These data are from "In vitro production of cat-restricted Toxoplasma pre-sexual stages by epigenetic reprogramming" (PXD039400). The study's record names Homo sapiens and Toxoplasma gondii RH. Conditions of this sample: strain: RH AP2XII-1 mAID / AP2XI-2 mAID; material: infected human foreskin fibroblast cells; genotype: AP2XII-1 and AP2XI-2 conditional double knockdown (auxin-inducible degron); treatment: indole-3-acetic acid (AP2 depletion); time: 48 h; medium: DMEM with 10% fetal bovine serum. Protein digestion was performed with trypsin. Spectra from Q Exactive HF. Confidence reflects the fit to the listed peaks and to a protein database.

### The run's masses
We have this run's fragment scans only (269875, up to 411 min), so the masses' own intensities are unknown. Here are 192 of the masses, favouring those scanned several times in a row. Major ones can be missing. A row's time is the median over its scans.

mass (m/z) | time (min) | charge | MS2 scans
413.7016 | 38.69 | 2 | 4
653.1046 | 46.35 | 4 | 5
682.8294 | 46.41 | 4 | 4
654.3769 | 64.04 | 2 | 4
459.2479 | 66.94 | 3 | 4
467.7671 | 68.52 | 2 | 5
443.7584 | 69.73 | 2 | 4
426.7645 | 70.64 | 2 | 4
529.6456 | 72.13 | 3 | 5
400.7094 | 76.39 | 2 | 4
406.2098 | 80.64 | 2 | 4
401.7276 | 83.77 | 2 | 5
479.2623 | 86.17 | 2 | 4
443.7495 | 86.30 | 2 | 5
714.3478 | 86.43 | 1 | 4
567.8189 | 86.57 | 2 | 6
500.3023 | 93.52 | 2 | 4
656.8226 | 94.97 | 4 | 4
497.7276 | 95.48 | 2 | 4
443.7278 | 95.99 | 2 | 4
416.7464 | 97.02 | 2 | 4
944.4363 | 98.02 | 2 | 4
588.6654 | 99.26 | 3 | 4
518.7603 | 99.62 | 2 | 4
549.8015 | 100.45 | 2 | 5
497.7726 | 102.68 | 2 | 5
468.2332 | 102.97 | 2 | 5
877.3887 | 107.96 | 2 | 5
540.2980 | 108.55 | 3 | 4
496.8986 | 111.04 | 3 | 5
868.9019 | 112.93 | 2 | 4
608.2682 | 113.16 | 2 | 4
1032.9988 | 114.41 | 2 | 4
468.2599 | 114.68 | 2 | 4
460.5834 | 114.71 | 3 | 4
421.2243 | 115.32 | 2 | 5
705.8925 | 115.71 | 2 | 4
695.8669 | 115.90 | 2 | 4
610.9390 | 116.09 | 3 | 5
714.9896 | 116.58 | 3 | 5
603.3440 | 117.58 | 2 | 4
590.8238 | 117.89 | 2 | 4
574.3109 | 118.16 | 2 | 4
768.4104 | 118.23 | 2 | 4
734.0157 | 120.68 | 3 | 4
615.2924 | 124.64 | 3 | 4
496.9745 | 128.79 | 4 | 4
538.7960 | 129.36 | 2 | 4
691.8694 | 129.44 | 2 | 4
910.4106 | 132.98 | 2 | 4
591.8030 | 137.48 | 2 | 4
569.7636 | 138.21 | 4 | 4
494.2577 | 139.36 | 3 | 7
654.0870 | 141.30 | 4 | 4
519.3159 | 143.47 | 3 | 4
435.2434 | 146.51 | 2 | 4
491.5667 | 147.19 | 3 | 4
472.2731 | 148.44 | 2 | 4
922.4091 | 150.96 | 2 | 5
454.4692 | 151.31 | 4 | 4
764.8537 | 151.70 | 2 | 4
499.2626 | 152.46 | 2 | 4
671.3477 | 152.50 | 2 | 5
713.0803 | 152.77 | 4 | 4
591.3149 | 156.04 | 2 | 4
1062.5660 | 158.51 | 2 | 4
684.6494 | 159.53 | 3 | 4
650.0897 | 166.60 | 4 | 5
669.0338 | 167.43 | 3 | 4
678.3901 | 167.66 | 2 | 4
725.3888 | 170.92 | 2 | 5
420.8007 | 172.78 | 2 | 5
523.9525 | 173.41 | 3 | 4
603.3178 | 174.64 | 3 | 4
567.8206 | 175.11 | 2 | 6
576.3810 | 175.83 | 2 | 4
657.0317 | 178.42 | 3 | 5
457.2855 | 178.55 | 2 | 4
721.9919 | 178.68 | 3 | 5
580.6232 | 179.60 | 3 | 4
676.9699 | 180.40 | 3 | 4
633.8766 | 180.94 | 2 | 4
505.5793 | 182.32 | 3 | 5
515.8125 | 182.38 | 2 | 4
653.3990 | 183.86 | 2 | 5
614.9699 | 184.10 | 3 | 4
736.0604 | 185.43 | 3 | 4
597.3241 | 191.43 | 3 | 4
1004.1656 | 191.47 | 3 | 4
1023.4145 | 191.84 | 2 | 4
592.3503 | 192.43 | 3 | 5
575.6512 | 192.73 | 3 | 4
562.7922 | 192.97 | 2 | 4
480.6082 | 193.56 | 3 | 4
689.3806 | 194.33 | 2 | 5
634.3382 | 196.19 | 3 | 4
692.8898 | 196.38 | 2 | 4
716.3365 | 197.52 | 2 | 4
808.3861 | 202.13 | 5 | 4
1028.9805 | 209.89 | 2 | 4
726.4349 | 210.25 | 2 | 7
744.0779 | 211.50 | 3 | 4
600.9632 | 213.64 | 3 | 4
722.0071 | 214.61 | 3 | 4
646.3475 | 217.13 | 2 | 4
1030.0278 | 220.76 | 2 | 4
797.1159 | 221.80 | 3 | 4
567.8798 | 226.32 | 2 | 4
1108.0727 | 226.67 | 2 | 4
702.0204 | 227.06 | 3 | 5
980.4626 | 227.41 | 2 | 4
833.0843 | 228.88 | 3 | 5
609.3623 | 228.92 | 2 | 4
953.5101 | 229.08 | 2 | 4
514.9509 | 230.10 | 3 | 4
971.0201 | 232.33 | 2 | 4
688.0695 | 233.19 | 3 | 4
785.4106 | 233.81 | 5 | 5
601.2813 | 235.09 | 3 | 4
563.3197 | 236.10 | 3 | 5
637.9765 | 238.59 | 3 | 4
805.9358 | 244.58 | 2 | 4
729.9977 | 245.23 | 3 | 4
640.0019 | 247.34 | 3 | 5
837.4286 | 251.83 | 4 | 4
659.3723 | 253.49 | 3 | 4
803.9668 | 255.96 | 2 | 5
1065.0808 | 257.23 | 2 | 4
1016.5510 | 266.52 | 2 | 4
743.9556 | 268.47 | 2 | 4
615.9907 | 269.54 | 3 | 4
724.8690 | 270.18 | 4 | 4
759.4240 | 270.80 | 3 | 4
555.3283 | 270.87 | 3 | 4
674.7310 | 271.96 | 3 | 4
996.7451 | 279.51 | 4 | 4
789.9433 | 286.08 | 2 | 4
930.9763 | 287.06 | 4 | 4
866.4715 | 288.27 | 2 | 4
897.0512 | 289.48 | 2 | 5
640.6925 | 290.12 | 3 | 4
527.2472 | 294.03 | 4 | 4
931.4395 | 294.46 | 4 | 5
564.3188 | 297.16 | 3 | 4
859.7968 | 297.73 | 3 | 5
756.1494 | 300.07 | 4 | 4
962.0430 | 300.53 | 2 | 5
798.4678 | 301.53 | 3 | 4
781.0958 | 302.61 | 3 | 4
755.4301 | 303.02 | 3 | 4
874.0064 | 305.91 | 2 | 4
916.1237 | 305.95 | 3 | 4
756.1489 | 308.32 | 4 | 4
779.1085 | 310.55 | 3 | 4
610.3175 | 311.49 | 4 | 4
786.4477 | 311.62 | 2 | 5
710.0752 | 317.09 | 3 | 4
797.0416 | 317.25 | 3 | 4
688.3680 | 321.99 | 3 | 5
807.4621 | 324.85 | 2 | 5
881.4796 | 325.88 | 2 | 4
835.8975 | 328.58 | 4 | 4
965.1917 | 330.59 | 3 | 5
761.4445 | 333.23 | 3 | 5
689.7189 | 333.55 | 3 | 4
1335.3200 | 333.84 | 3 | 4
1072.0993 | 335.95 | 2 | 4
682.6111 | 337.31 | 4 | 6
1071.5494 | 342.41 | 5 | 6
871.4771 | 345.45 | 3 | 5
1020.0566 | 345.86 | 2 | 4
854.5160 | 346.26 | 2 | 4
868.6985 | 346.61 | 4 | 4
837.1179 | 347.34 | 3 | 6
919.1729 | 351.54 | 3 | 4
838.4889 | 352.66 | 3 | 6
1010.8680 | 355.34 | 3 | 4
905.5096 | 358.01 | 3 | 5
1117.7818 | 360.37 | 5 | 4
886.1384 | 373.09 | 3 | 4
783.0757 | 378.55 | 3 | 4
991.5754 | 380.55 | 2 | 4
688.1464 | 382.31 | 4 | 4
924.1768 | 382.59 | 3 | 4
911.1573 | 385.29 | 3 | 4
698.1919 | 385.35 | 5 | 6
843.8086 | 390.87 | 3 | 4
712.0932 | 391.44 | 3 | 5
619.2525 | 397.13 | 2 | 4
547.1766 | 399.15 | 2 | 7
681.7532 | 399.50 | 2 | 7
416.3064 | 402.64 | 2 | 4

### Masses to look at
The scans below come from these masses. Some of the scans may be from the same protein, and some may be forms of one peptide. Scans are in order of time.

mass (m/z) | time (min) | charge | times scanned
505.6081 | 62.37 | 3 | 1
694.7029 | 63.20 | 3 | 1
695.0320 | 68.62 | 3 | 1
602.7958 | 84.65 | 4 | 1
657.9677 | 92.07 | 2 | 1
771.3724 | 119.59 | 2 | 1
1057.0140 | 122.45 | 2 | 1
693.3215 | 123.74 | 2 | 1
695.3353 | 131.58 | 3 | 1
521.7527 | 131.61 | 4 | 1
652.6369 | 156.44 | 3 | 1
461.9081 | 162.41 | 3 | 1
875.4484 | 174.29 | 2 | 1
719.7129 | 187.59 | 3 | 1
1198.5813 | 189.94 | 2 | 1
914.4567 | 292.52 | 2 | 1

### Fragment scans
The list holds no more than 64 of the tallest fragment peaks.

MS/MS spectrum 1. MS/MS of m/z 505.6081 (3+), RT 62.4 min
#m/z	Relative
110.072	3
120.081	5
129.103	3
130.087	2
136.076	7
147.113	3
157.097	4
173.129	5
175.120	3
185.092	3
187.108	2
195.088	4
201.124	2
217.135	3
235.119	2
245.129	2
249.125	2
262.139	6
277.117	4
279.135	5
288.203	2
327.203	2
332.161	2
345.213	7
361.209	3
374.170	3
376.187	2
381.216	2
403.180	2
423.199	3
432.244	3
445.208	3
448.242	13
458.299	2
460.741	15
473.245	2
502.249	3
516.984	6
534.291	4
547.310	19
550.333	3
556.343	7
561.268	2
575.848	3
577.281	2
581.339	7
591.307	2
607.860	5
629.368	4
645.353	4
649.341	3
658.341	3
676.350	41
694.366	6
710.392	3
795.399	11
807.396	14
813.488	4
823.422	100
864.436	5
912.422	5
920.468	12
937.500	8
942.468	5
Assignment: GHLDVNGNLHIPTK
Confidence in the match: high
From: Sodium/hydrogen exchanger NHE2 (TGRH88_003110, A0A7J6KCQ7, Toxoplasma gondii)
Identified fragments: y1 +K (147.113); y3 +PT (345.213); y4 +I (458.299); b2 +GH (195.088); b4 +LD (423.199); b9 (920.468); b9++ (460.741); y1-H2O (129.103); y1-NH3 (130.087); y3-H2O (327.203); b13-NH3++ (676.350); immonium H (110.072)
Further peaks fit a co-eluting peptide: SPFEVSVDK/2 at m/z 504.26, with b2 (185.092); y2 (262.139); b3 (332.161); y3 (361.209); y4 (448.242); y5 (547.310); y7 (823.422)

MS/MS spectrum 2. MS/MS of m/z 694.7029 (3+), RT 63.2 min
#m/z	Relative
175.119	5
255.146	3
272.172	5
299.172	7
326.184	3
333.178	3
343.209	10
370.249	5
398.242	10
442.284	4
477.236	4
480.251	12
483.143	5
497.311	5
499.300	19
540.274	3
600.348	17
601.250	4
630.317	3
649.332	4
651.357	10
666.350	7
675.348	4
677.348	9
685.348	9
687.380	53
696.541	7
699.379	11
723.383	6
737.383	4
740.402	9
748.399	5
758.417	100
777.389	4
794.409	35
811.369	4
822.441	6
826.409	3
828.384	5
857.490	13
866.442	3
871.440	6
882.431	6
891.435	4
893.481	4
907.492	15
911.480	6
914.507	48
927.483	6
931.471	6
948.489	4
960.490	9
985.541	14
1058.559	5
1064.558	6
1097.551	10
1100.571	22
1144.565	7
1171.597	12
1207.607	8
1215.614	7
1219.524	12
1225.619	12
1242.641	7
Assignment: VAAGVVANGTAADAGVASTGVAPR
Confidence in the match: very high
From: Fop carboxy-terminal duplication domain protein (BN1205_054360, B9QHN7, Toxoplasma gondii)
Identified fragments: y1 +R (175.119); y2 +P (272.172); y3 +A (343.209); y4 +V (442.284); y5 +G (499.300); y6 +T (600.348); y7 +S (687.380); y8 +A (758.417); y9 +V (857.490); y10 +G (914.507); y11 +A (985.541); y12 +D (1100.571); y13 +A (1171.597); y14 +A (1242.641); b4 (299.172); b5 +V (398.242); b6 +V (497.311); b13 (1097.551); b15 +AG (1225.619); y2-NH3 (255.146); y3-NH3 (326.184); y8-H2O (740.402); b10-H2O (822.441); b11-H2O (893.481); b15-H2O (1207.607); a5 (370.249)

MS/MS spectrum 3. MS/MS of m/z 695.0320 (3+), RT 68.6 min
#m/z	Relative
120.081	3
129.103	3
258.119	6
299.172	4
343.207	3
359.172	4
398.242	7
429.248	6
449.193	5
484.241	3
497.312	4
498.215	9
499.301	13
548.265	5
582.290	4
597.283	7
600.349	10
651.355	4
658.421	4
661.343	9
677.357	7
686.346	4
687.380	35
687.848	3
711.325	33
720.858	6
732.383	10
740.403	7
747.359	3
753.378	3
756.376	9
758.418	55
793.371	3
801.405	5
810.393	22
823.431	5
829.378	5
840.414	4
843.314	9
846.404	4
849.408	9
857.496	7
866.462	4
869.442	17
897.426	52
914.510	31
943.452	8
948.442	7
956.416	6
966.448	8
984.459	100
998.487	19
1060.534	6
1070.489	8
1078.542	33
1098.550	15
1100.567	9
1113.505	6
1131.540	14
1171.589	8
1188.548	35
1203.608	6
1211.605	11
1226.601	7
Compared with scan 2, this peptide measures about 0.99 Da heavier. The peaks in common include that scan's y3, y5, y6, y7, y8, y9, y10 and y12. Shifted by that mass: that scan's b13 to 1098.550, b15 to 1226.601.
Assignment: VAAGVVAN[Deamidated]GTAADAGVASTGVAPR
Confidence in the match: high
From: Fop carboxy-terminal duplication domain protein (BN1205_054360, B9QHN7, Toxoplasma gondii)
Identified fragments: y3 +APR (343.207); y5 +GV (499.301); y6 +T (600.349); y7 +S (687.380); y8 +A (758.418); y9 +V (857.496); y9++ (429.248); y10 +G (914.510); y12 +DA (1100.567); b4 (299.172); b5 +V (398.242); b6 +V (497.312); b9 +AN[Deamidated]G (740.403); b13 (1098.550); b15 +AG (1226.601); b10-H2O (823.431)

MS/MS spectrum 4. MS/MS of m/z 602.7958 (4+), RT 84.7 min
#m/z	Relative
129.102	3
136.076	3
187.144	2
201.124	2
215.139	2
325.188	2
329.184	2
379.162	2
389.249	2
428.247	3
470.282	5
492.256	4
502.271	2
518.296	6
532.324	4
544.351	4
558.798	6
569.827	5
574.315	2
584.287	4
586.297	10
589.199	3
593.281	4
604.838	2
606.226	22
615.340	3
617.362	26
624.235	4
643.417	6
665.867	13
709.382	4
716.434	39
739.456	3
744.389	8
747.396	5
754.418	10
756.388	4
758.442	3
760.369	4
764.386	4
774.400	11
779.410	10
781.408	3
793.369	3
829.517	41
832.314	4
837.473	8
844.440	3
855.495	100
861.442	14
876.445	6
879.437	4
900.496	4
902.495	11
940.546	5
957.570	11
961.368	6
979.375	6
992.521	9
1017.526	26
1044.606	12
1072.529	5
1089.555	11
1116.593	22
Assignment: EDQHNPEEVTLVDKEAGQLEK
Confidence in the match: very high
From: Sodium/hydrogen exchanger NHE2 (TGRH88_003110, A0A7J6KCQ7, Toxoplasma gondii)
Identified fragments: y5 (574.315); y7 +EA (774.400); y8 +K (902.495); y9 +D (1017.526); y10 +V (1116.593); y10++ (558.798); y11++ +L (615.340); y12++ +T (665.867); y15++ +EEV (844.440); y20+++ (760.369); b5 (624.235); b8 +PEE (979.375); y1-H2O (129.102); y7-H2O (756.388); b5-H2O (606.226); b7-H2O (832.314); b8-H2O (961.368); internal KEA (329.184)

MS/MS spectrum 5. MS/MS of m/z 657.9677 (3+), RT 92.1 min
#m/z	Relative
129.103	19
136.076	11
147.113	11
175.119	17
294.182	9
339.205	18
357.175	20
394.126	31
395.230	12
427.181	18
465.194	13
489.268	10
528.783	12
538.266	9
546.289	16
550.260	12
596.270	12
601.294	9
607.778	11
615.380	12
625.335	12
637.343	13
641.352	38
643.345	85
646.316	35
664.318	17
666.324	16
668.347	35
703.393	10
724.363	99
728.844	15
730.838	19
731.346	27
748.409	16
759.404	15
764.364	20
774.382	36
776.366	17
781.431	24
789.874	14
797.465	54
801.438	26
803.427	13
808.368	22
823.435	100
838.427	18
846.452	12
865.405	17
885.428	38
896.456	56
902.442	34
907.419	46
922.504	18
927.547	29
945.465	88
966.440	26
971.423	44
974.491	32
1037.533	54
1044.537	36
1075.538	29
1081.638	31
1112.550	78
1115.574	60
Assignment: ESLDAELDKYM[Oxidation]GDDNIK
Confidence in the match: high
From: Fop carboxy-terminal duplication domain protein (BN1205_054360, B9QHN7, Toxoplasma gondii)
Identified fragments: y1 +K (147.113); y4 +DNI (489.268); y7 +M[Oxidation]GD (808.368); y8 +Y (971.423); y9++ +K (550.260); y10++ +D (607.778); y11++ +L (664.318); y12++ +E (728.844); y13++ +A (764.364); y1-H2O (129.103); y8-CH4SO (907.419); b4-H2O (427.181); immonium Y (136.076)

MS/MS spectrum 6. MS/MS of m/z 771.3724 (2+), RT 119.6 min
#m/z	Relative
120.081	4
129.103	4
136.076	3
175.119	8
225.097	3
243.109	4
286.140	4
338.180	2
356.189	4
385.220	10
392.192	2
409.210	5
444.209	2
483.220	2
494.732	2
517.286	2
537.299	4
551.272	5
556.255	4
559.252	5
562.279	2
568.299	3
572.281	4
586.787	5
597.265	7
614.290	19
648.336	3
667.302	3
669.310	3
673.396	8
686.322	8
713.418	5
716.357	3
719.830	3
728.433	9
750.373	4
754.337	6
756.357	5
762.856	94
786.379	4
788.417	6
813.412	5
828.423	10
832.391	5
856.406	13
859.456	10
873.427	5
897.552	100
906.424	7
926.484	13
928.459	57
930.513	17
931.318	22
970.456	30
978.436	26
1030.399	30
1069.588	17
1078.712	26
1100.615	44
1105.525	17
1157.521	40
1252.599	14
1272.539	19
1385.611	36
Assignment: RLDNDLENYFSR
Confidence in the match: very high
From: Fop carboxy-terminal duplication domain protein (BN1205_054360, B9QHN7, Toxoplasma gondii)
Identified fragments: y1 +R (175.119); y4 +YFS (572.281); y5 +N (686.322); y7 +LE (928.459); y9 +ND (1157.521); y10 +D (1272.539); y11 +L (1385.611); b3 +RLD (385.220); b5 +ND (614.290); b7 +LE (856.406); b8 +N (970.456); y3-NH3 (392.192); y5-NH3 (669.310); b5-NH3 (597.265); a7 (828.423); parent-NH3++ (762.856); immonium F (120.081); immonium Y (136.076)

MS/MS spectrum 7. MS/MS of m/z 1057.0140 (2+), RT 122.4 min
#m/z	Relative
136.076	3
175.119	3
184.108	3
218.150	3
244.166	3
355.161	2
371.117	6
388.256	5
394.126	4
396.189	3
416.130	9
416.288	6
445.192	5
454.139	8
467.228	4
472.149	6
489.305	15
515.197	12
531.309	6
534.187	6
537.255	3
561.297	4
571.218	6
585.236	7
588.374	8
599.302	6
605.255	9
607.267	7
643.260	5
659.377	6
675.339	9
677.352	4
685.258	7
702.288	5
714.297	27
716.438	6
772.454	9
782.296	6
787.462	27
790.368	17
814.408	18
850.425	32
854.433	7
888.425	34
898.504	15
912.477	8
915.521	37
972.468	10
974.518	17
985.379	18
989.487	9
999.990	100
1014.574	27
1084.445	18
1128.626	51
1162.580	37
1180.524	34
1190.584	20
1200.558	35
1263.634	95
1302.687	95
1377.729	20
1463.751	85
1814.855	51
Assignment: NPPSC[Carbamidomethyl]ENWNVQAQVTGLAK
Confidence in the match: very high
From: Sodium/hydrogen exchanger NHE2 (TGRH88_003110, A0A7J6KCQ7, Toxoplasma gondii)
Identified fragments: y2 +AK (218.150); y4 +GL (388.256); y5 +T (489.305); y6 +V (588.374); y7 +Q (716.438); y8 +A (787.462); y9 +Q (915.521); y11 +NV (1128.626); y18++ (999.990); b4 (396.189); b6 +C[Carbamidomethyl]E (685.258); b8 +NW (985.379); y9-NH3 (898.504); y15-H2O++ (850.425); a2 (184.108); internal PPSC[Carbamidomethyl]E (571.218)

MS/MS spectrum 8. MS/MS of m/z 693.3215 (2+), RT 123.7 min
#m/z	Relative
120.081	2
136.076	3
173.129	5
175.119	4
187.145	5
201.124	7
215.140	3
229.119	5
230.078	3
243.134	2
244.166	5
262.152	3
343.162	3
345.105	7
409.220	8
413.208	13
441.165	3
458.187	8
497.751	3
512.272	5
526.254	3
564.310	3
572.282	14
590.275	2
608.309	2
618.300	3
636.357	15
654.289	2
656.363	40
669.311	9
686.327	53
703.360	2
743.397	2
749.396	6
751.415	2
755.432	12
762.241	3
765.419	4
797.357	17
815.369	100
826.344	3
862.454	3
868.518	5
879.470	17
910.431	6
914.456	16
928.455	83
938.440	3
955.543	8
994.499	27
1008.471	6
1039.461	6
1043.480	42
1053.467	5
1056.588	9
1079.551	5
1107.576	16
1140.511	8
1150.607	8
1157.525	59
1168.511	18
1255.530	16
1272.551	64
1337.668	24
Relative to scan 6, the neutral mass is about 156.10 Da lighter. The peaks in common include scan 6's y1, y4, y5, y7, y9 and y10. Moved by the same mass: that scan's b3 to 229.119 (b2 here), b5 to 458.187 (b4 here).
Assignment: LDNDLENYFSR
Confidence in the match: very high
From: Fop carboxy-terminal duplication domain protein (BN1205_054360, B9QHN7, Toxoplasma gondii)
Identified fragments: y1 +R (175.119); y2 +S (262.152); y3 +F (409.220); y4 +Y (572.282); y5 +N (686.327); y6 +E (815.369); y7 +L (928.455); y8 +D (1043.480); y9 +N (1157.525); y10 +D (1272.551); b2 +LD (229.119); b3 +N (343.162); b4 +D (458.187); y6-H2O (797.357); y10-NH3 (1255.530); b4-NH3 (441.165); a2 (201.124); internal LE-CO (215.140); internal DN (230.078); internal LE (243.134); internal DND (345.105); immonium F (120.081); immonium Y (136.076)
Further peaks fit a co-eluting peptide: VHSPSGALEEC[Carbamidomethyl]YVTEIDQDKYAVR/4 at m/z 692.33, with b8 (749.396); y6 (751.415); y7 (879.470); y8 (994.499); y9 (1107.576); y11 (1337.668)

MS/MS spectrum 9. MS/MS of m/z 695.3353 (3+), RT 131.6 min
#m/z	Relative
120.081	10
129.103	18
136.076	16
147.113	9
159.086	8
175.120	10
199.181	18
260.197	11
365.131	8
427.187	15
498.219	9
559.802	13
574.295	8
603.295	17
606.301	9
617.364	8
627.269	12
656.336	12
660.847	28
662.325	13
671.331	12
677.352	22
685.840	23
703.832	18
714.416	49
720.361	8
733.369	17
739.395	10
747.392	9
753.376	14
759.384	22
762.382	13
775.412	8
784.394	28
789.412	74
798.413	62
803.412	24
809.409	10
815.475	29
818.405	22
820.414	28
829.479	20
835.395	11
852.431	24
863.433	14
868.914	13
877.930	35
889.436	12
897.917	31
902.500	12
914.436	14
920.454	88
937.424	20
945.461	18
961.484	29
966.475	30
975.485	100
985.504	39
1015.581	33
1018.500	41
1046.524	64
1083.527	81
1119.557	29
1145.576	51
Compared with scan 5, the neutral mass is about 112.10 Da heavier. Shared peaks include that scan's y1. Moved by the same mass, divided by the ion's charge: scan 5's y7 to 920.454 (y8 here), y8 to 1083.527 (y9 here), y9++ to 606.301 (y10++ here), y11++ to 720.361 (y12++ here), y13++ to 820.414 (y14++ here).
Assignment: ESLDAELDKYMGDDNIKK
Confidence in the match: very high
From: Fop carboxy-terminal duplication domain protein (BN1205_054360, B9QHN7, Toxoplasma gondii)
Identified fragments: y1 +K (147.113); y5 (617.364); y7 +GD (789.412); y8 +M (920.454); y9 +Y (1083.527); y10++ +K (606.301); y12++ +LD (720.361); y14++ +AE (820.414); y15++ +D (877.930); y1-H2O (129.103); y15-H2O++ (868.914); b4-H2O (427.187); b5-H2O (498.219); b6-H2O (627.269); immonium Y (136.076)

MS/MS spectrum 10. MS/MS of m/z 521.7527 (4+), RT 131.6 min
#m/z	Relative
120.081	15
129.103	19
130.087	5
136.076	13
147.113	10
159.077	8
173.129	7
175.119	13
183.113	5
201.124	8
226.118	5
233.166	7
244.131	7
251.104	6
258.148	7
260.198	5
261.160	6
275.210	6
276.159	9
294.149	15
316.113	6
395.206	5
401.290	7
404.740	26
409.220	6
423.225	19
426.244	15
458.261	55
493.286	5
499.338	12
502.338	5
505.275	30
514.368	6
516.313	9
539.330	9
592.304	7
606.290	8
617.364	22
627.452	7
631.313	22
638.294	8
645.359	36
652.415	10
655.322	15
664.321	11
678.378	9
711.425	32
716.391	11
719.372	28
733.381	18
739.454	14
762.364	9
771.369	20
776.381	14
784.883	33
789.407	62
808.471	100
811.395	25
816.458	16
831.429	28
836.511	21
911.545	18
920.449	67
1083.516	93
The same neutral mass as scan 9, at another charge and at about the same time. Recurring here: that scan's y1, y5, y7, y8 and y9.
Assignment: ESLDAELDKYMGDDNIKK
Confidence in the match: high
From: Fop carboxy-terminal duplication domain protein (BN1205_054360, B9QHN7, Toxoplasma gondii)
Identified fragments: y1 +K (147.113); y2 +K (275.210); y4 +NI (502.338); y5 +D (617.364); y7 +GD (789.407); y7++ (395.206); y8 +M (920.449); y9 +Y (1083.516); y13++ (784.883); y1-H2O (129.103); y1-NH3 (130.087); y13-NH3++ (776.381); y14-H2O++ (811.395); internal DAE (316.113); immonium Y (136.076)

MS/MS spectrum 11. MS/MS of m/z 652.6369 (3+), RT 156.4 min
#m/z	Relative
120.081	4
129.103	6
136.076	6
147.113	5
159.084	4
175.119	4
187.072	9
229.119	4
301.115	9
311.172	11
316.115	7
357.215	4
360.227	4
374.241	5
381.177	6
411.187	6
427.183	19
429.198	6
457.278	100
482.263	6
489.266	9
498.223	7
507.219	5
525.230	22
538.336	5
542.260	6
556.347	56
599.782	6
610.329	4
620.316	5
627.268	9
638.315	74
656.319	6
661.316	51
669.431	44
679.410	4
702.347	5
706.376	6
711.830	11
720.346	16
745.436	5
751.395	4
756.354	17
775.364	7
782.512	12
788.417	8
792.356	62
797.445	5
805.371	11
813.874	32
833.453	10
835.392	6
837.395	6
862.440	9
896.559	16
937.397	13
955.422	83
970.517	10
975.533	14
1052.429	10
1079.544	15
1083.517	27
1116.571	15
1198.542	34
Relative to scan 5, this peptide measures about 15.99 Da lighter. Shared peaks include scan 5's y1 and y4. Moved by the same mass, divided by the ion's charge: scan 5's y8 to 955.422, y9++ to 542.260, y10++ to 599.782, y11++ to 656.319, y13++ to 756.354.
Assignment: ESLDAELDKYMGDDNIK
Confidence in the match: very high
From: Fop carboxy-terminal duplication domain protein (BN1205_054360, B9QHN7, Toxoplasma gondii)
Identified fragments: y1 +K (147.113); y3 +NI (374.241); y4 +D (489.266); y6 +GD (661.316); y7 +M (792.356); y8 +Y (955.422); y9 +K (1083.517); y9++ (542.260); y10 +D (1198.542); y10++ (599.782); y11++ +L (656.319); y13++ +AE (756.354); y14++ +D (813.874); y1-H2O (129.103); y3-NH3 (357.215); y12-H2O++ (711.830); b4-H2O (427.183); b5-H2O (498.223); b6-H2O (627.268); internal DA (187.072); internal LD (229.119); internal DAE (316.115); internal LDAE (429.198); immonium Y (136.076)

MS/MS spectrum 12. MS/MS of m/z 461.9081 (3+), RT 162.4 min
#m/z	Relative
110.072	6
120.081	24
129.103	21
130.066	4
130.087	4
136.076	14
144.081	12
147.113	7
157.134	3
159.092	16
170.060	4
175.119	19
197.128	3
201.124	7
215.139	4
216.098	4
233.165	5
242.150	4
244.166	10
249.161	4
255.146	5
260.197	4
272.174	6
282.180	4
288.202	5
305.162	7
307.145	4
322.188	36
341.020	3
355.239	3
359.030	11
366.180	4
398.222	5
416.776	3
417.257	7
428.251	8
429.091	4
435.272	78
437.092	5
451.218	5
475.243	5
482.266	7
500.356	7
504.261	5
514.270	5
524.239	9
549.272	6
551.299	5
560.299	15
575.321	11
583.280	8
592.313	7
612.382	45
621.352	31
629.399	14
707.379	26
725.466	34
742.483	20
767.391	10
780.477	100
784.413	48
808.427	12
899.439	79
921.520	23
Assignment: NELKDYWLFR
Confidence in the match: very high
From: Sodium/hydrogen exchanger NHE2 (TGRH88_003110, A0A7J6KCQ7, Toxoplasma gondii)
Identified fragments: y1 +R (175.119); y2 +F (322.188); y3 +L (435.272); y4 +W (621.352); y5 +Y (784.413); y6 +D (899.439); y7++ +K (514.270); y2-NH3 (305.162); y5-NH3 (767.391); a2 (216.098); immonium F (120.081); immonium Y (136.076); immonium W (159.092)

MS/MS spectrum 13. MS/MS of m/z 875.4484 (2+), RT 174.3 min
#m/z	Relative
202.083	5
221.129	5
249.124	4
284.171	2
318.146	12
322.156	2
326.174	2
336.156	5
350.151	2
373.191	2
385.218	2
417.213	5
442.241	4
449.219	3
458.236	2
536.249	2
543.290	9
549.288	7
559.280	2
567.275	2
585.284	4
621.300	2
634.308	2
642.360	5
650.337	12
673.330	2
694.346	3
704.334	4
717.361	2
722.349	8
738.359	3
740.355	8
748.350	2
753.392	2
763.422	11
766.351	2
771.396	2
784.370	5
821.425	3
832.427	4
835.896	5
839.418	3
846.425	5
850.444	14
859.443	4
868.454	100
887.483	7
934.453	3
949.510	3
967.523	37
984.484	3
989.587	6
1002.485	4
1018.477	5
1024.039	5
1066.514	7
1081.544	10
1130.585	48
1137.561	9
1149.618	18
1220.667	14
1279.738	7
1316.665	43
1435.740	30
Assignment: SNIGGTAC[Carbamidomethyl]LLLTSTVDK
Confidence in the match: high
From: Sodium/hydrogen exchanger NHE2 (TGRH88_003110, A0A7J6KCQ7, Toxoplasma gondii)
Identified fragments: y5 (549.288); y6 +T (650.337); y7 +L (763.422); y9 +LL (989.587); y10 +C[Carbamidomethyl] (1149.618); y11 +A (1220.667); y14 +GGT (1435.740); b2 +SN (202.083)

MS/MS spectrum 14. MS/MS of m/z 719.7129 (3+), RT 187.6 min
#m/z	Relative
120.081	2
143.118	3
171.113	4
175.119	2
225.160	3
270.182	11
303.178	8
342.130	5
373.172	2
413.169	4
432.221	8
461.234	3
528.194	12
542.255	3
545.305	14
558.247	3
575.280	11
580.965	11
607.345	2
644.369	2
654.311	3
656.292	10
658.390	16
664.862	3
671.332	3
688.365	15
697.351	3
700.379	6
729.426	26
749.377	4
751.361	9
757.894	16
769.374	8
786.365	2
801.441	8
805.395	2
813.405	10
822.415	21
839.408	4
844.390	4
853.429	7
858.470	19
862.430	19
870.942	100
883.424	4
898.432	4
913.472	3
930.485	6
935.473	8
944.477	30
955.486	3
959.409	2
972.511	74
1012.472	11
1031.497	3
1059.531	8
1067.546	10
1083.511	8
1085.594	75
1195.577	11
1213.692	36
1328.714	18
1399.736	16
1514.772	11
Assignment: GLVFPEDADKLNEALIEQR
Confidence in the match: very high
From: Sodium/hydrogen exchanger NHE2 (TGRH88_003110, A0A7J6KCQ7, Toxoplasma gondii)
Identified fragments: y1 +R (175.119); y2 +Q (303.178); y3 +E (432.221); y4 +I (545.305); y5 +L (658.390); y6 +A (729.426); y7 +E (858.470); y8 +N (972.511); y9 +L (1085.594); y10 +K (1213.692); y10++ (607.345); y11 +D (1328.714); y11++ (664.862); y12++ +A (700.379); y13 +D (1514.772); y13++ (757.894); y14++ +E (822.415); y15++ +P (870.942); y16++ +F (944.477); b2 +GL (171.113); b3 +V (270.182); y8-NH3 (955.486); y13-NH3++ (749.377); y14-H2O++ (813.405); y15-NH3++ (862.430); y16-H2O++ (935.473); a2 (143.118); internal PED (342.130); internal PEDA (413.169); internal PEDAD (528.194); internal PEDADK (656.292); immonium F (120.081)

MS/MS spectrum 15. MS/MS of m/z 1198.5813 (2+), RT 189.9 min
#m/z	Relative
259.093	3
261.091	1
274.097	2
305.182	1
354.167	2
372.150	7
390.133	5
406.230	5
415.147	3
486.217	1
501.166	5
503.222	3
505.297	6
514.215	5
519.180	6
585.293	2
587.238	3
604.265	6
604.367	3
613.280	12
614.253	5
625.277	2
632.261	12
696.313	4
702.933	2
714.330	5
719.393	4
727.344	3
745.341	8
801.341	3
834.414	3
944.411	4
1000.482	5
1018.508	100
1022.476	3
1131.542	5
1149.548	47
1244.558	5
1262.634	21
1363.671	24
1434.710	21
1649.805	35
Assignment: EMEELISQATLMPSDDVVTSAK picked at isotope +2
Confidence in the match: very high
From: Sodium/hydrogen exchanger NHE2 (TGRH88_003110, A0A7J6KCQ7, Toxoplasma gondii)
Identified fragments: y3 +SAK (305.182); y4 +T (406.230); y5 +V (505.297); y6 +V (604.367); y7 +D (719.393); y8 +D (834.414); y10 +PS (1018.508); y11 +M (1149.548); y12 +L (1262.634); y13 +T (1363.671); y14 +A (1434.710); y16 +SQ (1649.805); b2 +EM (261.091); b3 +E (390.133); b4 +E (519.180); b5 +L (632.261); b6 +I (745.341); y10-H2O (1000.482); y11-H2O (1131.542); b4-H2O (501.166); b5-H2O (614.253); a5 (604.265); internal EE (259.093); internal PSDD (415.147); internal PSDDV (514.215); internal PSDDVV (613.280)

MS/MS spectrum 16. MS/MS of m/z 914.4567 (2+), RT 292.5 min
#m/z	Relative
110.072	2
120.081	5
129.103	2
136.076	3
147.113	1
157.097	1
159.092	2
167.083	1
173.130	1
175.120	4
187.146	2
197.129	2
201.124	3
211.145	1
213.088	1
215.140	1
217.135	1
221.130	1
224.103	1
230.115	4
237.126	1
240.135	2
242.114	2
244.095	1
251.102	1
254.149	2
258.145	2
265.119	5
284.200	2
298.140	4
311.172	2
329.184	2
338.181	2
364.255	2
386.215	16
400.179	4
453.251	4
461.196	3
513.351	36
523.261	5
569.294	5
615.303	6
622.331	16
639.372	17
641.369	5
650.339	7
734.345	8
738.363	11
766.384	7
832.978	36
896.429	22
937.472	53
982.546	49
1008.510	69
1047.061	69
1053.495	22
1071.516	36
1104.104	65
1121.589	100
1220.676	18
Assignment: EYLDSVLASIDVSFNR
Confidence in the match: low
From: Sodium/hydrogen exchanger NHE2 (TGRH88_003110, A0A7J6KCQ7, Toxoplasma gondii), if the peptide is right
Identified fragments: y1 +R (175.120); y4 +SFN (523.261); y5 +V (622.331); y8 +SID (937.472); y9 +A (1008.510); y10 +L (1121.589); a2 (265.119); immonium F (120.081); immonium Y (136.076)

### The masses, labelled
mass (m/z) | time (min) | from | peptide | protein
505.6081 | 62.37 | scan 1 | GHLDVNGNLHIPTK | Sodium/hydrogen exchanger NHE2 (A0A7J6KCQ7)
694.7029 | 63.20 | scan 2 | VAAGVVANGTAADAGVASTGVAPR | Fop carboxy-terminal duplication domain protein (B9QHN7)
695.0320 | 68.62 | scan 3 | VAAGVVAN[Deamidated]GTAADAGVASTGVAPR | Fop carboxy-terminal duplication domain protein (B9QHN7)
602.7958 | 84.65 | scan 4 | EDQHNPEEVTLVDKEAGQLEK | Sodium/hydrogen exchanger NHE2 (A0A7J6KCQ7)
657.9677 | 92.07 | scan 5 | ESLDAELDKYM[Oxidation]GDDNIK | Fop carboxy-terminal duplication domain protein (B9QHN7)
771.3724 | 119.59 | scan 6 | RLDNDLENYFSR | Fop carboxy-terminal duplication domain protein (B9QHN7)
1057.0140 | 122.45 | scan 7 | NPPSC[Carbamidomethyl]ENWNVQAQVTGLAK | Sodium/hydrogen exchanger NHE2 (A0A7J6KCQ7)
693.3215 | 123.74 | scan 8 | LDNDLENYFSR | Fop carboxy-terminal duplication domain protein (B9QHN7)
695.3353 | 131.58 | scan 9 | ESLDAELDKYMGDDNIKK | Fop carboxy-terminal duplication domain protein (B9QHN7)
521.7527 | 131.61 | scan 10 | ESLDAELDKYMGDDNIKK | Fop carboxy-terminal duplication domain protein (B9QHN7)
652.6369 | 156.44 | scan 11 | ESLDAELDKYMGDDNIK | Fop carboxy-terminal duplication domain protein (B9QHN7)
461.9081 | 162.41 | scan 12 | NELKDYWLFR | Sodium/hydrogen exchanger NHE2 (A0A7J6KCQ7)
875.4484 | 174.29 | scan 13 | SNIGGTAC[Carbamidomethyl]LLLTSTVDK | Sodium/hydrogen exchanger NHE2 (A0A7J6KCQ7)
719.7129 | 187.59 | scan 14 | GLVFPEDADKLNEALIEQR | Sodium/hydrogen exchanger NHE2 (A0A7J6KCQ7)
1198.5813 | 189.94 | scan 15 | EMEELISQATLMPSDDVVTSAK picked at isotope +2 | Sodium/hydrogen exchanger NHE2 (A0A7J6KCQ7)
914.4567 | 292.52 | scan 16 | EYLDSVLASIDVSFNR (uncertain) | Sodium/hydrogen exchanger NHE2 (A0A7J6KCQ7), if the peptide is right

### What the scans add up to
- Scans 1, 4, 7, 12, 13, 14 and 15: 7 peptides of Sodium/hydrogen exchanger NHE2 (TGRH88_003110, A0A7J6KCQ7, Toxoplasma gondii). These scans cover residues 481-490, 508-521, 529-547, 588-608, 631-647, 735-756 and 797-815 of its 823 residues. Scan 16 may belong here too.
- Scans 2, 3, 5, 6, 8, 9, 10 and 11: 5 peptides of Fop carboxy-terminal duplication domain protein (BN1205_054360, B9QHN7, Toxoplasma gondii). These scans cover residues 160-189 and 214-237 of its 248 residues.